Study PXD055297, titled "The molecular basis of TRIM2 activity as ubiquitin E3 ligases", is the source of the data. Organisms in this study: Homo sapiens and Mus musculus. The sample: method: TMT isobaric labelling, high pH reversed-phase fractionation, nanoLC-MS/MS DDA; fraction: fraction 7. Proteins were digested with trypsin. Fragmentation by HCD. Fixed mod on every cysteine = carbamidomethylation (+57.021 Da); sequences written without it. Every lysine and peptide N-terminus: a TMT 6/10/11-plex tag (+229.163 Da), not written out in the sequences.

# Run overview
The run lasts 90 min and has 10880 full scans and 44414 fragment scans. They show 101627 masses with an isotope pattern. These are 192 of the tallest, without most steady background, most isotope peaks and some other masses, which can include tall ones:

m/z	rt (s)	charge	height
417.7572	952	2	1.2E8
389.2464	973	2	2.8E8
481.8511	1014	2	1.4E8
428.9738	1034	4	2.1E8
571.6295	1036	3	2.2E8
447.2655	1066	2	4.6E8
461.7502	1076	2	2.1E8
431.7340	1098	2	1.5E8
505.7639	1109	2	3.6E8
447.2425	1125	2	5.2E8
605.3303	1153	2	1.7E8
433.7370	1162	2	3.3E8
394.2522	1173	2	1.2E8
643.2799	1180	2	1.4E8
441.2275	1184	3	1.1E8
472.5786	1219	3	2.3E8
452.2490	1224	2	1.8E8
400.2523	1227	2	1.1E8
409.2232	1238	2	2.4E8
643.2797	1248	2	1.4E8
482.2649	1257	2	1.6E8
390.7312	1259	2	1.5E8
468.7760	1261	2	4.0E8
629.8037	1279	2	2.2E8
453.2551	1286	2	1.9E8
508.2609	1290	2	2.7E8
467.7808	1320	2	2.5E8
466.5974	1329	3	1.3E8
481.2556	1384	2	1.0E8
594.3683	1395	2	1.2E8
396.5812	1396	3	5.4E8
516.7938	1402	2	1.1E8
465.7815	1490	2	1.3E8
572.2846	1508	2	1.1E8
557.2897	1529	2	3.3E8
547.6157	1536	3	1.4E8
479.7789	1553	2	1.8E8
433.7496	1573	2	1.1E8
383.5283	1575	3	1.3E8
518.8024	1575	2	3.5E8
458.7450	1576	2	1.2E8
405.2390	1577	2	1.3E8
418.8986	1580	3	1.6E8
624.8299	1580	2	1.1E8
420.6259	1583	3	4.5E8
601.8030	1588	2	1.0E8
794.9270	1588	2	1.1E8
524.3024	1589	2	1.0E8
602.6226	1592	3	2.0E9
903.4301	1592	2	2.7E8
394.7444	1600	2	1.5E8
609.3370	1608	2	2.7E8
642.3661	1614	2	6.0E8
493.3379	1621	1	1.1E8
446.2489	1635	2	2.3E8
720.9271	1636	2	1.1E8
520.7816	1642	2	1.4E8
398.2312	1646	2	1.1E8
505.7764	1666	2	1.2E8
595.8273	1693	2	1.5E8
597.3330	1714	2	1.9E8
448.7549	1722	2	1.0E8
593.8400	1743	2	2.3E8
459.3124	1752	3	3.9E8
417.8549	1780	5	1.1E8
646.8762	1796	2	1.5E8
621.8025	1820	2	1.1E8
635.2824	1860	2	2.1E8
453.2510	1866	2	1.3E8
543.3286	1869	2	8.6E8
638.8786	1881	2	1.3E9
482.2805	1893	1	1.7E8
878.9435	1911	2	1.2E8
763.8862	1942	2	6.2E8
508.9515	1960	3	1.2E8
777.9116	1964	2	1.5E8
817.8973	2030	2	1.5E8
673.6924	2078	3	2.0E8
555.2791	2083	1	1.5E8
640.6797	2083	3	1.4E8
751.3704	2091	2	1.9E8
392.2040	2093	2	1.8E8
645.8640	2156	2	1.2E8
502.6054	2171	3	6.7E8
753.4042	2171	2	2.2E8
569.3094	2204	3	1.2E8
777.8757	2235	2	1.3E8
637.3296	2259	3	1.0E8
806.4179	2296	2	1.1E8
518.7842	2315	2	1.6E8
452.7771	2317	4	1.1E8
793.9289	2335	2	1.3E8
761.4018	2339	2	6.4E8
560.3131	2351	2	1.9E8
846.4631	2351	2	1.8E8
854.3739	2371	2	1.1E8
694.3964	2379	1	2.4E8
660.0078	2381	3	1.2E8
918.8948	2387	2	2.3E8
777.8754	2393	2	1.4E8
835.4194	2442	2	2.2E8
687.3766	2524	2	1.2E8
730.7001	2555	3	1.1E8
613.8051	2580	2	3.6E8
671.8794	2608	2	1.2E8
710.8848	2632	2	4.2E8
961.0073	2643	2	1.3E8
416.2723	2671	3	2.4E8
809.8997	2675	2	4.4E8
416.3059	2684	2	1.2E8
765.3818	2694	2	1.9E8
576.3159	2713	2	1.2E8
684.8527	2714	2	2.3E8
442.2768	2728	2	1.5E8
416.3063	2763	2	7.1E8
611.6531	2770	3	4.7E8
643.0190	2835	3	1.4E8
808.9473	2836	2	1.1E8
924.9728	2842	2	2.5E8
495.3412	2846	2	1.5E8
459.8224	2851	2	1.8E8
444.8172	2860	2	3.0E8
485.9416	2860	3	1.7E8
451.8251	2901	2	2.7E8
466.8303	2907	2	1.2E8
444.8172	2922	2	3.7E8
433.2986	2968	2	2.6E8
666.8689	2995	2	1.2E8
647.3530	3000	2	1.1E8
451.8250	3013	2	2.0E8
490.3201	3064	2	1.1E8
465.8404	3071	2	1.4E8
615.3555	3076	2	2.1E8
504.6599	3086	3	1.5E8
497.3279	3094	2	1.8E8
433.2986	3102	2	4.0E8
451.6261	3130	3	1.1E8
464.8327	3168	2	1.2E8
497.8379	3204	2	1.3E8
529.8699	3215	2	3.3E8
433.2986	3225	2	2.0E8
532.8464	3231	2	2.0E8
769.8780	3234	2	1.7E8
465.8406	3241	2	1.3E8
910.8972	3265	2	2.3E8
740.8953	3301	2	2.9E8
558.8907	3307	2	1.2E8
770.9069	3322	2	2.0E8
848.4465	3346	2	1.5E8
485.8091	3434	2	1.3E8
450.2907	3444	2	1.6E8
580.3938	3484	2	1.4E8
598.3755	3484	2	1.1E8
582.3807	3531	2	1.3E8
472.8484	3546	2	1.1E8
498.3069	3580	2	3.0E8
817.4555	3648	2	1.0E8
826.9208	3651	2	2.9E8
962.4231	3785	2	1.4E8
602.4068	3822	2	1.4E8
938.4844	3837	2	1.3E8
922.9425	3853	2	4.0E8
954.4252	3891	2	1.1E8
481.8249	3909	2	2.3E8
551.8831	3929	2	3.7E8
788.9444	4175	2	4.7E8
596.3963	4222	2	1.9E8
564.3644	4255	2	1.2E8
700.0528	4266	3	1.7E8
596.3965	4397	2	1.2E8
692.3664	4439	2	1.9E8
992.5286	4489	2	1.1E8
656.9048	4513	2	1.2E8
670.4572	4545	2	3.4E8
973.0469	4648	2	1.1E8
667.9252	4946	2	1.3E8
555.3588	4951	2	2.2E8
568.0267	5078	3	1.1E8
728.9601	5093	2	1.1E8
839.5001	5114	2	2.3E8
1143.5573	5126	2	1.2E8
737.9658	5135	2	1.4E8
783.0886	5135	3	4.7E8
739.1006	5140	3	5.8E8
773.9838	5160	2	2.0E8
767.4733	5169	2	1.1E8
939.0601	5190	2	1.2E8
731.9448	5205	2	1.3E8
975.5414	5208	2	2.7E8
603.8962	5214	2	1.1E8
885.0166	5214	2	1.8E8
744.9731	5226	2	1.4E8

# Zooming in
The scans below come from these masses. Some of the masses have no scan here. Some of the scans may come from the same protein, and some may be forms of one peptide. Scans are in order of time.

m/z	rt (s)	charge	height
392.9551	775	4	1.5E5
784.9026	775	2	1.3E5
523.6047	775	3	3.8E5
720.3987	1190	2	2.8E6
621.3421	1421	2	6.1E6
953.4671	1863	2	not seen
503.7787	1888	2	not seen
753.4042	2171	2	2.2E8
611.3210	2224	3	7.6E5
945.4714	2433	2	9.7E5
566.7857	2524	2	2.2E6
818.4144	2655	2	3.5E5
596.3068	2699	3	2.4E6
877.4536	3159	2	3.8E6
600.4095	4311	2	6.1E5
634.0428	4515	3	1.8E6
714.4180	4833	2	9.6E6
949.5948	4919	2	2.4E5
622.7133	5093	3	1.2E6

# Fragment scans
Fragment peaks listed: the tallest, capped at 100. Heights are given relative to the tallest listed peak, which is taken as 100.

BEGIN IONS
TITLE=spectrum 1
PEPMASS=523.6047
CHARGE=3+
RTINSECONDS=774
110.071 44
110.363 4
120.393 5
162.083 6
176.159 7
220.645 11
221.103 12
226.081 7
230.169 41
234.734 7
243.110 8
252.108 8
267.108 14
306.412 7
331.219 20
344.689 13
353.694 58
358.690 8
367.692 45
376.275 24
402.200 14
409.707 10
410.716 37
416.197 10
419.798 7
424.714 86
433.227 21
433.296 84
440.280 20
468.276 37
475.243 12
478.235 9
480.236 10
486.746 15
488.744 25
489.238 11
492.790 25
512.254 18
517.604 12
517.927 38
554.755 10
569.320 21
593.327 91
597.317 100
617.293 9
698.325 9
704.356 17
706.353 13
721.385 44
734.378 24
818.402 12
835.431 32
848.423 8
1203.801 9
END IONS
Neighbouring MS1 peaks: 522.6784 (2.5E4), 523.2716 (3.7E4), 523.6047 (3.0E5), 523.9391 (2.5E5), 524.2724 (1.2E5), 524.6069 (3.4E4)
Proposed sequence: THEHNQCGK, probability 0.99
Source protein: Zinc finger protein 125 (Zfp125, O89005)
Matched peaks: 376.275 (y1), 433.296 (y2), 593.327 (y3), 721.385 (y4), 835.431 (y5), 486.746 (y6 2+), 331.219 (b1), 468.276 (b2), 597.317 (b3), 734.378 (b4), 367.692 (b4 2+), 848.423 (b5), 424.714 (b5 2+), 488.744 (b6 2+), 704.356 (y4-NH3), 818.402 (y5-NH3), 409.707 (y5-NH3 2+), 478.235 (y6-NH3 2+), 358.690 (b4-H2O 2+), 416.197 (b5-NH3 2+), 440.280 (a2), 569.320 (a3), 517.604 (precursor-H2O 3+), 517.927 (precursor-NH3 3+), 243.110 (int(NQ)), 252.108 (int(HN)), 267.108 (int(HE)), 110.071 (imm. H), 230.169 (whole tag)

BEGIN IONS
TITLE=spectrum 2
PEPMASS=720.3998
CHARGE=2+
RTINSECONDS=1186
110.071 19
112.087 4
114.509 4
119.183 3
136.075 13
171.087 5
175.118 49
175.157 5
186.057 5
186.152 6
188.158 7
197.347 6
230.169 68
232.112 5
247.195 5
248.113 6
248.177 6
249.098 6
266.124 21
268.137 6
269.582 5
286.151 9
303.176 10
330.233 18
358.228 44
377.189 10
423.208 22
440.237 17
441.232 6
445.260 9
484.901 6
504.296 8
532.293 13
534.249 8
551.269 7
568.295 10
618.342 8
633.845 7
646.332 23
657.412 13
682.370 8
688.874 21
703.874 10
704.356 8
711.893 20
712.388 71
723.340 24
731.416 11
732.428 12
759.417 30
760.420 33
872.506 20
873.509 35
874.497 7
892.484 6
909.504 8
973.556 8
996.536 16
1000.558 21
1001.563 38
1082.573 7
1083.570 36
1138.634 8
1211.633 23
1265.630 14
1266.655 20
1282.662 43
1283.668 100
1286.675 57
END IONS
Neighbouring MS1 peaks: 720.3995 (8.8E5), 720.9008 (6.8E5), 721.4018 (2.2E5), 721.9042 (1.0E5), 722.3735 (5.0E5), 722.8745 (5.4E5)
Proposed sequence: QSSNLIQHQR, probability 0.50; else QSSNLLQHQR, probability 0.50
I/L variants: identical fragment masses.
Source protein: Zinc finger protein 22 (Znf22, Q9ERU3) (or a close relative)
Matched peaks (first sequence): 175.118 (y1), 303.176 (y2), 440.237 (y3), 568.295 (y4), 1082.573 (y9), 358.228 (b1), 445.260 (b2), 532.293 (b3), 646.332 (b4), 759.417 (b5), 872.506 (b6), 1000.558 (b7), 286.151 (y2-NH3), 423.208 (y3-NH3), 551.269 (y4-NH3), 330.233 (a1), 504.296 (a3), 618.342 (a4), 711.893 (precursor-NH3 2+), 110.071 (imm. H), 112.087 (imm. R-NH3), 230.169 (whole tag)

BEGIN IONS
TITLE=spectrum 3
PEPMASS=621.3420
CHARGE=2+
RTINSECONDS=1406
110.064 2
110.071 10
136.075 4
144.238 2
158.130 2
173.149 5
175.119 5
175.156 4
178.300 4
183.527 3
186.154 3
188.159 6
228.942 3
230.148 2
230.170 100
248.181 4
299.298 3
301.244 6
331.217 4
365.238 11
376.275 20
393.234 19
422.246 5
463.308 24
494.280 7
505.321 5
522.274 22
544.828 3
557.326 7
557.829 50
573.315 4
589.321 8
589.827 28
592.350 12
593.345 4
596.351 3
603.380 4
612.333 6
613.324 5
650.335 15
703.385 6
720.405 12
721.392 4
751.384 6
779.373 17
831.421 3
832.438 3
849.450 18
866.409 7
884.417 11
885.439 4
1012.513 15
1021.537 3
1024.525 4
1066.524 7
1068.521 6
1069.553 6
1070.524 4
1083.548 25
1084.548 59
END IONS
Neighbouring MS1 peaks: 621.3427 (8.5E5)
Proposed sequence: SFGEESK, probability 0.35
Source protein: A-kinase anchor protein 9 (AKAP9, Q99996, Homo sapiens), if the peptide is right
Matched peaks: 376.275 (y1), 463.308 (y2), 592.350 (y3), 721.392 (y4), 650.335 (b4), 779.373 (b5), 866.409 (b6), 703.385 (y4-H2O), 751.384 (a5), 612.333 (precursor-H2O 2+), 230.170 (whole tag)

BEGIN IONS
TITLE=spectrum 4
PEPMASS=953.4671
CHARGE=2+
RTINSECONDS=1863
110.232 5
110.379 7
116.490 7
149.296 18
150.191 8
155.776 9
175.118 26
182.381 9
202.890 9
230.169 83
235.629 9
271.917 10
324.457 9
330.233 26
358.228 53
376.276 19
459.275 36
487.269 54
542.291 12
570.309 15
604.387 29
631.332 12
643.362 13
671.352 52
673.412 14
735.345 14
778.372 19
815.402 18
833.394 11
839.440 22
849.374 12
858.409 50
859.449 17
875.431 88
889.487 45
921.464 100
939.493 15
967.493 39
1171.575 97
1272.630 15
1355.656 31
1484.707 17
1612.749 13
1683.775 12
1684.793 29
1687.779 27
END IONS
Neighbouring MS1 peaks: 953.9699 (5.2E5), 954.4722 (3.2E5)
Proposed sequence: QEM[Oxidation]TPAQPPGSSFQR, probability 0.99
Source protein: Coiled-coil domain-containing protein 137 (Ccdc137, Q8R0K4)
Matched peaks: 175.118 (y1), 778.372 (y7), 875.431 (y8), 1171.575 (y11), 1272.630 (y12), 358.228 (b1), 487.269 (b2), 735.345 (b4), 858.409 (y8-NH3), 1355.656 (y13-CH4SO), 1484.707 (y14-CH4SO), 570.309 (b3-CH4SO), 671.352 (b4-CH4SO), 839.440 (b6-CH4SO), 967.493 (b7-CH4SO), 330.233 (a1), 459.275 (a2), 921.464 (precursor-CH4SO 2+), 230.169 (whole tag)

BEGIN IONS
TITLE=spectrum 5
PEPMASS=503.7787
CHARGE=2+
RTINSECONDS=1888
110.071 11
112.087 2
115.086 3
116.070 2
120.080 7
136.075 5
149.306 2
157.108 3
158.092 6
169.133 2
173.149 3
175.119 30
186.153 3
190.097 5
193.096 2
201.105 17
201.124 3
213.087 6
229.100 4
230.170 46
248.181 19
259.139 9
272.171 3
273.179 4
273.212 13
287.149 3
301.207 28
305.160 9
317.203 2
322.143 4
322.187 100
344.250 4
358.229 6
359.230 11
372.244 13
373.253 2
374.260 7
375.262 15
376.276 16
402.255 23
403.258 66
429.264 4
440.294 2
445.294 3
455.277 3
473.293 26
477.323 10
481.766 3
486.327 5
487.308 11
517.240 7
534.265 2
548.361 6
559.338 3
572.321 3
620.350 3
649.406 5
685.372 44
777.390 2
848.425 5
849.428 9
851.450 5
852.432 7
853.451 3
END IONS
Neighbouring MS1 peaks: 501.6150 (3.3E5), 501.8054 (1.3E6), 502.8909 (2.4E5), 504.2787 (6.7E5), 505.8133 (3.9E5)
Proposed sequence: AATPDFR, probability 0.90
Source protein: Myosin light chain kinase, smooth muscle (Mylk, Q6PDN3)
Matched peaks: 175.119 (y1), 322.187 (y2), 534.265 (y4), 301.207 (b1), 372.244 (b2), 473.293 (b3), 685.372 (b5), 157.108 (y1-H2O), 158.092 (y1-NH3), 305.160 (y2-NH3), 517.240 (y4-NH3), 455.277 (b3-H2O), 273.212 (a1), 344.250 (a2), 445.294 (a3), 213.087 (int(PD)), 112.087 (imm. R-NH3), 120.080 (imm. F), 230.170 (whole tag)

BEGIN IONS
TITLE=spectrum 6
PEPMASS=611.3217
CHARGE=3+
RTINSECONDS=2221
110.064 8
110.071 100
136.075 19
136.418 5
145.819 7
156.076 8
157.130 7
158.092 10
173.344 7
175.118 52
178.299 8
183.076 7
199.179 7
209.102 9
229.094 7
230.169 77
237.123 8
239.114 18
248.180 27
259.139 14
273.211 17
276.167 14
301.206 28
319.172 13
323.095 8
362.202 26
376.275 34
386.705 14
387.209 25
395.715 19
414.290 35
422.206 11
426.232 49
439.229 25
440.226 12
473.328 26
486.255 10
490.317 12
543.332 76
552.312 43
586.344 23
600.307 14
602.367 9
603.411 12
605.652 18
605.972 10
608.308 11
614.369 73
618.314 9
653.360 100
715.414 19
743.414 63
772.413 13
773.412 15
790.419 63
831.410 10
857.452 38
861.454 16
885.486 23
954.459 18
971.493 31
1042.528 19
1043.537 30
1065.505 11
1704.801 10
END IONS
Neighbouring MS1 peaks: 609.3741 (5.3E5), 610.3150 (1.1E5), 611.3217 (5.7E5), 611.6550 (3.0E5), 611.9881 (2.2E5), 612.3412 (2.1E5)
Proposed sequence: ALEAENNAHTIYTR, probability 0.99
Source protein: Semaphorin-3E (Sema3e, P70275)
Matched peaks: 175.118 (y1), 276.167 (y2), 439.229 (y3), 552.312 (y4), 653.360 (y5), 790.419 (y6), 395.715 (y6 2+), 861.454 (y7), 301.206 (b1), 414.290 (b2), 543.332 (b3), 614.369 (b4), 743.414 (b5), 857.452 (b6), 971.493 (b7), 1042.528 (b8), 158.092 (y1-NH3), 259.139 (y2-NH3), 422.206 (y3-NH3), 772.413 (y6-H2O), 386.705 (y6-H2O 2+), 273.211 (a1), 715.414 (a5), 209.102 (int(AH)), 229.094 (int(NN)), 239.114 (int(HT)), 110.071 (imm. H), 136.075 (imm. Y), 230.169 (whole tag)

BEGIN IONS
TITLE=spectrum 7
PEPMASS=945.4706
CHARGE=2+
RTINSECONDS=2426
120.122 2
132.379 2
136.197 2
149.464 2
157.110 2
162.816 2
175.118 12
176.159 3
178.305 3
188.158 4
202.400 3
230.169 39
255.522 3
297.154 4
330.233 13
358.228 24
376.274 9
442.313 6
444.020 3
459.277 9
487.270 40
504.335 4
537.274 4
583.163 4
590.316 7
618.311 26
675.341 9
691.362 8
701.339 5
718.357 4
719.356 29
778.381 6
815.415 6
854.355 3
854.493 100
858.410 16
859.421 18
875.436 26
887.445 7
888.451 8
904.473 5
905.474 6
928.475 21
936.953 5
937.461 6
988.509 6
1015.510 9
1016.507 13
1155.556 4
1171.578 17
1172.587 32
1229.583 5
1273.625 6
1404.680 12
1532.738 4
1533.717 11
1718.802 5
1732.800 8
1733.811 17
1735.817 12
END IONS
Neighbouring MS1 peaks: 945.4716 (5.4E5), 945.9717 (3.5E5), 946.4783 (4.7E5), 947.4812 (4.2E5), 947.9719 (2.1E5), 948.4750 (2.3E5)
Relative to scan 4, the neutral mass is about 15.99 Da lighter. The peaks in common include that scan's b1, b2, y1, y7, y8 and y11. Moved by the same mass: scan 4's b4 to 719.356.
Proposed sequence: QEMTPAQPPGSSFQR, probability 0.99
Source protein: Coiled-coil domain-containing protein 137 (Ccdc137, Q8R0K4)
Matched peaks: 175.118 (y1), 537.274 (y4), 778.381 (y7), 875.436 (y8), 1171.578 (y11), 358.228 (b1), 487.270 (b2), 618.311 (b3), 719.356 (b4), 887.445 (b6), 1015.510 (b7), 157.110 (y1-H2O), 858.410 (y8-NH3), 701.339 (b4-H2O), 330.233 (a1), 459.277 (a2), 590.316 (a3), 691.362 (a4), 936.953 (precursor-NH3 2+), 297.154 (int(PAQ)), 230.169 (whole tag), 859.421 (y8-NH3 13C), 888.451 (b6 13C), 937.461 (precursor-NH3 2+ 13C)

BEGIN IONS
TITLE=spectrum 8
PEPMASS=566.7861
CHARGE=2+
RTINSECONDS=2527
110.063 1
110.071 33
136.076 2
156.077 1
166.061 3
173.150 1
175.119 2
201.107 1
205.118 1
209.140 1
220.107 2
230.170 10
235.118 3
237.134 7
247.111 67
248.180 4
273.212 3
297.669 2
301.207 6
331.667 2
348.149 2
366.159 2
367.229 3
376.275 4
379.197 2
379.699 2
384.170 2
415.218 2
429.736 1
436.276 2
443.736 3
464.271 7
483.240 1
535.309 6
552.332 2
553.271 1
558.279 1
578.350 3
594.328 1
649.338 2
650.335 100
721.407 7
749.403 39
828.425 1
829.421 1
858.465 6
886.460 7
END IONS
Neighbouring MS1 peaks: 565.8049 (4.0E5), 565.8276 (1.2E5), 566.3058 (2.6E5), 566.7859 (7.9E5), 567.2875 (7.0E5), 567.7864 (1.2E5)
Proposed sequence: AYADVHPM, probability 0.99
Source protein: Carboxypeptidase Z (Cpz, Q8R4V4)
Matched peaks: 247.111 (y2), 384.170 (y3), 483.240 (y4), 301.207 (b1), 464.271 (b2), 535.309 (b3), 650.335 (b4), 749.403 (b5), 886.460 (b6), 443.736 (b6 2+), 366.159 (y3-H2O), 273.212 (a1), 436.276 (a2), 721.407 (a5), 858.465 (a6), 209.140 (int(VH-CO)), 235.118 (int(HP)), 237.134 (int(VH)), 110.071 (imm. H), 136.076 (imm. Y), 230.170 (whole tag)

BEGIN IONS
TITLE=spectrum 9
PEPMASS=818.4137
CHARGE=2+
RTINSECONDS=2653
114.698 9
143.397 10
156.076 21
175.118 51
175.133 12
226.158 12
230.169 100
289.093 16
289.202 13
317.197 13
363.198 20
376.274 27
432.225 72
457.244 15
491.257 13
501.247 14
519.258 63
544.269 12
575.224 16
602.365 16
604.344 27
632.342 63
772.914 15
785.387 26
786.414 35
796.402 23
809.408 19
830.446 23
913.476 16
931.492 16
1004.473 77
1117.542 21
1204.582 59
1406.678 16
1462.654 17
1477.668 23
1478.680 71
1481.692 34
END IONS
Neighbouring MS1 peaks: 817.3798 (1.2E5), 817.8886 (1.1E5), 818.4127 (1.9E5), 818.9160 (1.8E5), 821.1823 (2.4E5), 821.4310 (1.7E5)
Proposed sequence: SDSLPTTICQER, probability 0.95
Source protein: tRNA-dihydrouridine(20a/20b) synthase [NAD(P)+]-like (Dus4l, Q32M08)
Matched peaks: 175.118 (y1), 1004.473 (y8), 1117.542 (y9), 1204.582 (y10), 317.197 (b1), 432.225 (b2), 519.258 (b3), 632.342 (b4), 830.446 (b6), 931.492 (b7), 575.224 (y4-NH3), 501.247 (b3-H2O), 913.476 (b7-H2O), 289.202 (a1), 491.257 (a3), 604.344 (a4), 809.408 (precursor-H2O 2+), 289.093 (int(CQ)), 230.169 (whole tag)

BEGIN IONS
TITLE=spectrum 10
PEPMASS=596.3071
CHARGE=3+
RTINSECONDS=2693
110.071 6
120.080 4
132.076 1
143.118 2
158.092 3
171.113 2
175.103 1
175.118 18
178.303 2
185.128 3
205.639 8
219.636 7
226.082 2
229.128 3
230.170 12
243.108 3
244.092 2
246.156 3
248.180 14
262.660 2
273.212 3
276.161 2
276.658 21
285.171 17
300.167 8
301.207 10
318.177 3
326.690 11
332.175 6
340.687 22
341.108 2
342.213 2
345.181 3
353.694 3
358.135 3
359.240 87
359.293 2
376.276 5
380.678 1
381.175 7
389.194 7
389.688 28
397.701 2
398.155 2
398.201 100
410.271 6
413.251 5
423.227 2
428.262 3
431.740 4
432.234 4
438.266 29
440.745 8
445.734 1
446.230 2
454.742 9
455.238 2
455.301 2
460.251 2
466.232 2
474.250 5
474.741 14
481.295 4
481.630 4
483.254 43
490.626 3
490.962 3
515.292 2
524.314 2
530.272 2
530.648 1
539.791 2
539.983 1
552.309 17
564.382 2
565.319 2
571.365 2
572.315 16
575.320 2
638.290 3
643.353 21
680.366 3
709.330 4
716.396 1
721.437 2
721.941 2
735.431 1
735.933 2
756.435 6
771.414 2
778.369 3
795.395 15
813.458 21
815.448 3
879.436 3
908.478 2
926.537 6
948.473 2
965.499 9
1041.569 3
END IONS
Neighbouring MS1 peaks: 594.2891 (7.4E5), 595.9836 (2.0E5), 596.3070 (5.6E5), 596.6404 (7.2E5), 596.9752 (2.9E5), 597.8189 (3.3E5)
Proposed sequence: unassigned

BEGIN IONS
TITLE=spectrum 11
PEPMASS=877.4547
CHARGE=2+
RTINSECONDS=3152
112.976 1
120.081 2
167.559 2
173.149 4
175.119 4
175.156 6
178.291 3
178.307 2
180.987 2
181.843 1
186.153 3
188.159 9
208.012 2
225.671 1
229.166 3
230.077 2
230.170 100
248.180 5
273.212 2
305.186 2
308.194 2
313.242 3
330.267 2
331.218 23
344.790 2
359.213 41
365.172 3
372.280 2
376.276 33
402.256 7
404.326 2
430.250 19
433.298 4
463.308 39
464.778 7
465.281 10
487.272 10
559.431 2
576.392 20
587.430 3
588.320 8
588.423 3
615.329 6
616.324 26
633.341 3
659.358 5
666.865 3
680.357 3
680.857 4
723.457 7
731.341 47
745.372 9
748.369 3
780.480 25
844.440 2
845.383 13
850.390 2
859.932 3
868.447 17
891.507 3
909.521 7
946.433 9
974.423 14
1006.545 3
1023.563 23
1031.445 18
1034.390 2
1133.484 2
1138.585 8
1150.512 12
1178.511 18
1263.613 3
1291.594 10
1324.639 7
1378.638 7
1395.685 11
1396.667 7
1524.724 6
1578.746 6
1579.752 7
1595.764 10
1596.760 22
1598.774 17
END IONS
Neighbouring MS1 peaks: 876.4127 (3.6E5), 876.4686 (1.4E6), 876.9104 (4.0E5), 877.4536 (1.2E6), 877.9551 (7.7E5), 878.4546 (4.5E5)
Proposed sequence: EAGEDNEGFLSK, probability 0.99
Source protein: DnaJ homolog subfamily A member 3, mitochondrial (Dnaja3, Q99M87)
Matched peaks: 376.276 (y1), 463.308 (y2), 576.392 (y3), 723.457 (y4), 780.480 (y5), 909.521 (y6), 1023.563 (y7), 1138.585 (y8), 1324.639 (y10), 1395.685 (y11), 359.213 (b1), 430.250 (b2), 487.272 (b3), 731.341 (b5), 845.383 (b6), 974.423 (b7), 1031.445 (b8), 1178.511 (b9), 1291.594 (b10), 1378.638 (b11), 891.507 (y6-H2O), 1006.545 (y7-NH3), 331.218 (a1), 402.256 (a2), 946.433 (a7), 1150.512 (a9), 868.447 (precursor-H2O 2+), 230.077 (int(DN)), 120.081 (imm. F), 230.170 (whole tag)

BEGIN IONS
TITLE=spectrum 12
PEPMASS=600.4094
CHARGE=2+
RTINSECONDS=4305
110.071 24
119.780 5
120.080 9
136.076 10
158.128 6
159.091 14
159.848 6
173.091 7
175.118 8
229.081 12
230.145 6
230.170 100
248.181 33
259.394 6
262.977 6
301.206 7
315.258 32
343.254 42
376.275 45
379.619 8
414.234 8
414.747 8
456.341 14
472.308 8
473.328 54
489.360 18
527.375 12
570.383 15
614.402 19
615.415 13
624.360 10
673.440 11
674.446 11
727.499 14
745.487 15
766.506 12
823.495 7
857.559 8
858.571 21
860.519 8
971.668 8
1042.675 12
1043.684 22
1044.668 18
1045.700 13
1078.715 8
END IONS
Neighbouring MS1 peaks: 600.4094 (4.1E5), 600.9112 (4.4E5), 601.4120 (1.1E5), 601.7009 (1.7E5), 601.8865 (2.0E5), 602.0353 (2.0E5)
Proposed sequence: ILASLPK, probability 0.80; else LLASLPK, probability 0.15
I/L variants: identical fragment masses.
Source protein: Peroxisomal N(1)-acetyl-spermine/spermidine oxidase (Paox, Q8C0L6)
Matched peaks (first sequence): 376.275 (y1), 473.328 (y2), 673.440 (y4), 857.559 (y6), 343.254 (b1), 456.341 (b2), 527.375 (b3), 614.402 (b4), 727.499 (b5), 315.258 (a1), 230.170 (whole tag)

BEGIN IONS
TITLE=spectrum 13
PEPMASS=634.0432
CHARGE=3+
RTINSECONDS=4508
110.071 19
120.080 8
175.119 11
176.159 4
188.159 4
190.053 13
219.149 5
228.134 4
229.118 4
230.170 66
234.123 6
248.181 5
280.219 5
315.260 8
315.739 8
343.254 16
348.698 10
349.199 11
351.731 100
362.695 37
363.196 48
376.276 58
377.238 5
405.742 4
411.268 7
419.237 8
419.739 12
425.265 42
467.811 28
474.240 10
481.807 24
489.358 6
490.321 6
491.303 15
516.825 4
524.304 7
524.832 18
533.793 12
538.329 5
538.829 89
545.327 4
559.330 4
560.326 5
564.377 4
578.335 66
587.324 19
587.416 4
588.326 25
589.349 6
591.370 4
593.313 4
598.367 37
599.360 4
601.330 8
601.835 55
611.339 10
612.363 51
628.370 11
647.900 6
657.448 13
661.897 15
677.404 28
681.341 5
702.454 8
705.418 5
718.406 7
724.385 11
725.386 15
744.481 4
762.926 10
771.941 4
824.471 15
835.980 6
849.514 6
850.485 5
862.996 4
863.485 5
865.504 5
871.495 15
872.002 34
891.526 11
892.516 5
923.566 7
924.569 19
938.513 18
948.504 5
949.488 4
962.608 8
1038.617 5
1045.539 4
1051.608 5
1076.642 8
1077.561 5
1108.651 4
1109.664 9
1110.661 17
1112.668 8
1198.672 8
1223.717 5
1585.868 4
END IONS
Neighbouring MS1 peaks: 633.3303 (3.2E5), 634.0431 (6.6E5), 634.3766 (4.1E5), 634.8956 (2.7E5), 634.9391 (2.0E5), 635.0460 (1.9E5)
Proposed sequence: KDFINFVSDK, probability 0.99
Source protein: Thioredoxin-related transmembrane protein 1 (Tmx1, Q8VBT0)
Matched peaks: 376.276 (y1), 491.303 (y2), 578.335 (y3), 677.404 (y4), 824.471 (y5), 938.513 (y6), 1198.672 (y8), 702.454 (b2), 351.731 (b2 2+), 425.265 (b3 2+), 962.608 (b4), 481.807 (b4 2+), 1076.642 (b5), 538.829 (b5 2+), 1223.717 (b6), 612.363 (b6 2+), 661.897 (b7 2+), 705.418 (b8 2+), 762.926 (b9 2+), 560.326 (y3-H2O), 628.370 (precursor-NH3 3+), 228.134 (int(IN)), 120.080 (imm. F), 230.170 (whole tag)

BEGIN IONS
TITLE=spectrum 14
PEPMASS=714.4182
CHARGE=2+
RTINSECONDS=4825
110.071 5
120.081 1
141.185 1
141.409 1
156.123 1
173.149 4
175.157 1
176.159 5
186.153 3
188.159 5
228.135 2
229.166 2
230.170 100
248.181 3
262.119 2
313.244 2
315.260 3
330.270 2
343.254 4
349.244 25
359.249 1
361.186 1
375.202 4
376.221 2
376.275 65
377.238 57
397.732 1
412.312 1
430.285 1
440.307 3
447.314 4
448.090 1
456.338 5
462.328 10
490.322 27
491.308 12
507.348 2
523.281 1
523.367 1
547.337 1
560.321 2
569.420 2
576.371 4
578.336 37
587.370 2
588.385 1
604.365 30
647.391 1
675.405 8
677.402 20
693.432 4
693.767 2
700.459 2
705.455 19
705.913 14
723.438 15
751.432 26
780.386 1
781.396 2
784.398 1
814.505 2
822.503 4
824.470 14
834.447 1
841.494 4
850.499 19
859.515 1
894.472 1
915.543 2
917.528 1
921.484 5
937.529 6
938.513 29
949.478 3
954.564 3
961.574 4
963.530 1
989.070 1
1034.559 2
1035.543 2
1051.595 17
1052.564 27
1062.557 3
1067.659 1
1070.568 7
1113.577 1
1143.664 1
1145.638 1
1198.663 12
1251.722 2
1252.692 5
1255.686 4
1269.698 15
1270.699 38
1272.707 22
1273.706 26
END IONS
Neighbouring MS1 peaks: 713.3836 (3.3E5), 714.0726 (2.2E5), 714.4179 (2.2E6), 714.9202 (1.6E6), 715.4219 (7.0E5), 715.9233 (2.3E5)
Relative to scan 13, this peptide measures about 472.29 Da lighter. Recurring here: that scan's y1, y3, y4, y5 and y6. Shifted by that mass: that scan's b4 to 490.322 (b2 here), b5 to 604.365 (b3 here), b6 to 751.432 (b4 here).
Proposed sequence: FINFVSDK, probability 0.99
Source protein: Thioredoxin-related transmembrane protein 1 (Tmx1, Q8VBT0)
Matched peaks: 376.275 (y1), 578.336 (y3), 677.402 (y4), 824.470 (y5), 938.513 (y6), 1051.595 (y7), 377.238 (b1), 490.322 (b2), 604.365 (b3), 751.432 (b4), 850.499 (b5), 937.529 (b6), 1052.564 (b7), 359.249 (y1-NH3), 560.321 (y3-H2O), 921.484 (y6-NH3), 1034.559 (b7-H2O), 1035.543 (b7-NH3), 349.244 (a1), 462.328 (a2), 576.371 (a3), 723.438 (a4), 822.503 (a5), 228.135 (int(IN)), 262.119 (int(NF)), 361.186 (int(NFV)), 375.202 (int(INF)), 120.081 (imm. F), 230.170 (whole tag)

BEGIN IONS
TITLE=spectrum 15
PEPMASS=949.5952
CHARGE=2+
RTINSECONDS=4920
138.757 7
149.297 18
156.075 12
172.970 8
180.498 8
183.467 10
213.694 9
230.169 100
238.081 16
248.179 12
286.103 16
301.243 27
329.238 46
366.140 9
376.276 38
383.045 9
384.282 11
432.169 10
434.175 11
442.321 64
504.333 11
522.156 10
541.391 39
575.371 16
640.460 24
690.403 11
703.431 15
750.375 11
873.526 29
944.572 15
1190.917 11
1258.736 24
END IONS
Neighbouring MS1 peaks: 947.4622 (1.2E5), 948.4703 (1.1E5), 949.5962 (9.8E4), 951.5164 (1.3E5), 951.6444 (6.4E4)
Proposed sequence: VLVVGSGIAGLGAAQK, probability 0.99
Source protein: Peroxisomal N(1)-acetyl-spermine/spermidine oxidase (Paox, Q8C0L6)
Matched peaks: 376.276 (y1), 504.333 (y2), 575.371 (y3), 703.431 (y5), 873.526 (y7), 944.572 (y8), 1258.736 (y12), 329.238 (b1), 442.321 (b2), 541.391 (b3), 640.460 (b4), 301.243 (a1), 230.169 (whole tag)

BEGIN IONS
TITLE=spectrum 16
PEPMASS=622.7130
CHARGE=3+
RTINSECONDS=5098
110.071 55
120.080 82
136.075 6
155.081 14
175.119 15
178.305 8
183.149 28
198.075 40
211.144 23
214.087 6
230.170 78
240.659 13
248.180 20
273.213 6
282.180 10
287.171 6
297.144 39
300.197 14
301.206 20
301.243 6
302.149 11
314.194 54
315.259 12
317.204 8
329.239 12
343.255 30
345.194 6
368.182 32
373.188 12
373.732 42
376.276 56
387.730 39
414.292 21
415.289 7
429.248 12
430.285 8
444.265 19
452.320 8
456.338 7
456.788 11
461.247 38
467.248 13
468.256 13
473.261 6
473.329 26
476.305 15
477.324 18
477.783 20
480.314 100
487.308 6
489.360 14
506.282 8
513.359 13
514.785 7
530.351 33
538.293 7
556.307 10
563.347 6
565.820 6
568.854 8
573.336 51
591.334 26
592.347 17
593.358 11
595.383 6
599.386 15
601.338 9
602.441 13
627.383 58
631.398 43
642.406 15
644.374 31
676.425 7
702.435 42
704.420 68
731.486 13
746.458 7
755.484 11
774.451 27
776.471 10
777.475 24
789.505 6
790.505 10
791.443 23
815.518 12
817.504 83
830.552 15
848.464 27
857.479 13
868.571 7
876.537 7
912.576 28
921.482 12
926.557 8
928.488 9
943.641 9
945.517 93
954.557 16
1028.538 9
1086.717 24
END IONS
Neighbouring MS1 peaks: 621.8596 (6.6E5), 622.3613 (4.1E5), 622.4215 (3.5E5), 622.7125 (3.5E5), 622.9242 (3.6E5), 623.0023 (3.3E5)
Proposed sequence: VDFILHPLATGPK, probability 0.99
Source protein: Carboxypeptidase Z (Cpz, Q8R4V4)
Matched peaks: 376.276 (y1), 473.329 (y2), 530.351 (y3), 631.398 (y4), 702.435 (y5), 815.518 (y6), 912.576 (y7), 456.788 (y7 2+), 329.239 (b1), 444.265 (b2), 591.334 (b3), 704.420 (b4), 817.504 (b5), 954.557 (b6), 477.783 (b6 2+), 301.243 (a1), 676.425 (a4), 789.505 (a5), 282.180 (int(PLA)), 110.071 (imm. H), 120.080 (imm. F), 230.170 (whole tag)

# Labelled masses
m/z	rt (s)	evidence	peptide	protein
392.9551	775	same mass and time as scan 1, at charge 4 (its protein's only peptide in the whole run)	THEHNQCGK	Zfp125 (rests on one peptide)
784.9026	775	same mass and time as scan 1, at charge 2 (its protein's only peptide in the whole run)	THEHNQCGK	Zfp125 (rests on one peptide)
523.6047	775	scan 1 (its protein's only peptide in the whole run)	THEHNQCGK	Zfp125 (rests on one peptide)
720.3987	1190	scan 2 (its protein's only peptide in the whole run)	QSSNLIQHQR (I or L uncertain)	Znf22 (or a close relative) (rests on one peptide)
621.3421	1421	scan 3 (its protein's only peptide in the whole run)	SFGEESK (only a guess)	AKAP9, if the peptide is right (rests on one peptide)
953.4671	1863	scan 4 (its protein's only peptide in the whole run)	QEM[Oxidation]TPAQPPGSSFQR	Ccdc137 (rests on one peptide)
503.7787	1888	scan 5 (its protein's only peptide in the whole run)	AATPDFR	Mylk (rests on one peptide)
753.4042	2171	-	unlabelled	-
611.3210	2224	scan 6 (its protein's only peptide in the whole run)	ALEAENNAHTIYTR	Sema3e (rests on one peptide)
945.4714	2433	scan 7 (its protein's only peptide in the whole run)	QEMTPAQPPGSSFQR	Ccdc137 (rests on one peptide)
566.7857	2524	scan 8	AYADVHPM	Cpz
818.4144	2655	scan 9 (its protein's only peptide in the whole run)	SDSLPTTICQER	Dus4l (rests on one peptide)
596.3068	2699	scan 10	unlabelled	-
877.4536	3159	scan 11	EAGEDNEGFLSK	Dnaja3
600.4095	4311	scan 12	ILASLPK (I or L uncertain)	Paox
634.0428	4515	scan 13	KDFINFVSDK	Tmx1
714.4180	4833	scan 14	FINFVSDK	Tmx1
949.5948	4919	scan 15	VLVVGSGIAGLGAAQK	Paox
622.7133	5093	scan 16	VDFILHPLATGPK	Cpz

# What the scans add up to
- Scans 8 and 16: 2 peptides of Carboxypeptidase Z (Cpz, Q8R4V4). These scans cover residues 422-429 and 582-594 of its 654 residues.
- Scans 12 and 15: 2 peptides of Peroxisomal N(1)-acetyl-spermine/spermidine oxidase (Paox, Q8C0L6). These scans cover residues 8-23 and 225-231 of its 504 residues.
- Scans 13 and 14: 2 peptides of Thioredoxin-related transmembrane protein 1 (Tmx1, Q8VBT0). These scans cover residues 121-130 of its 278 residues.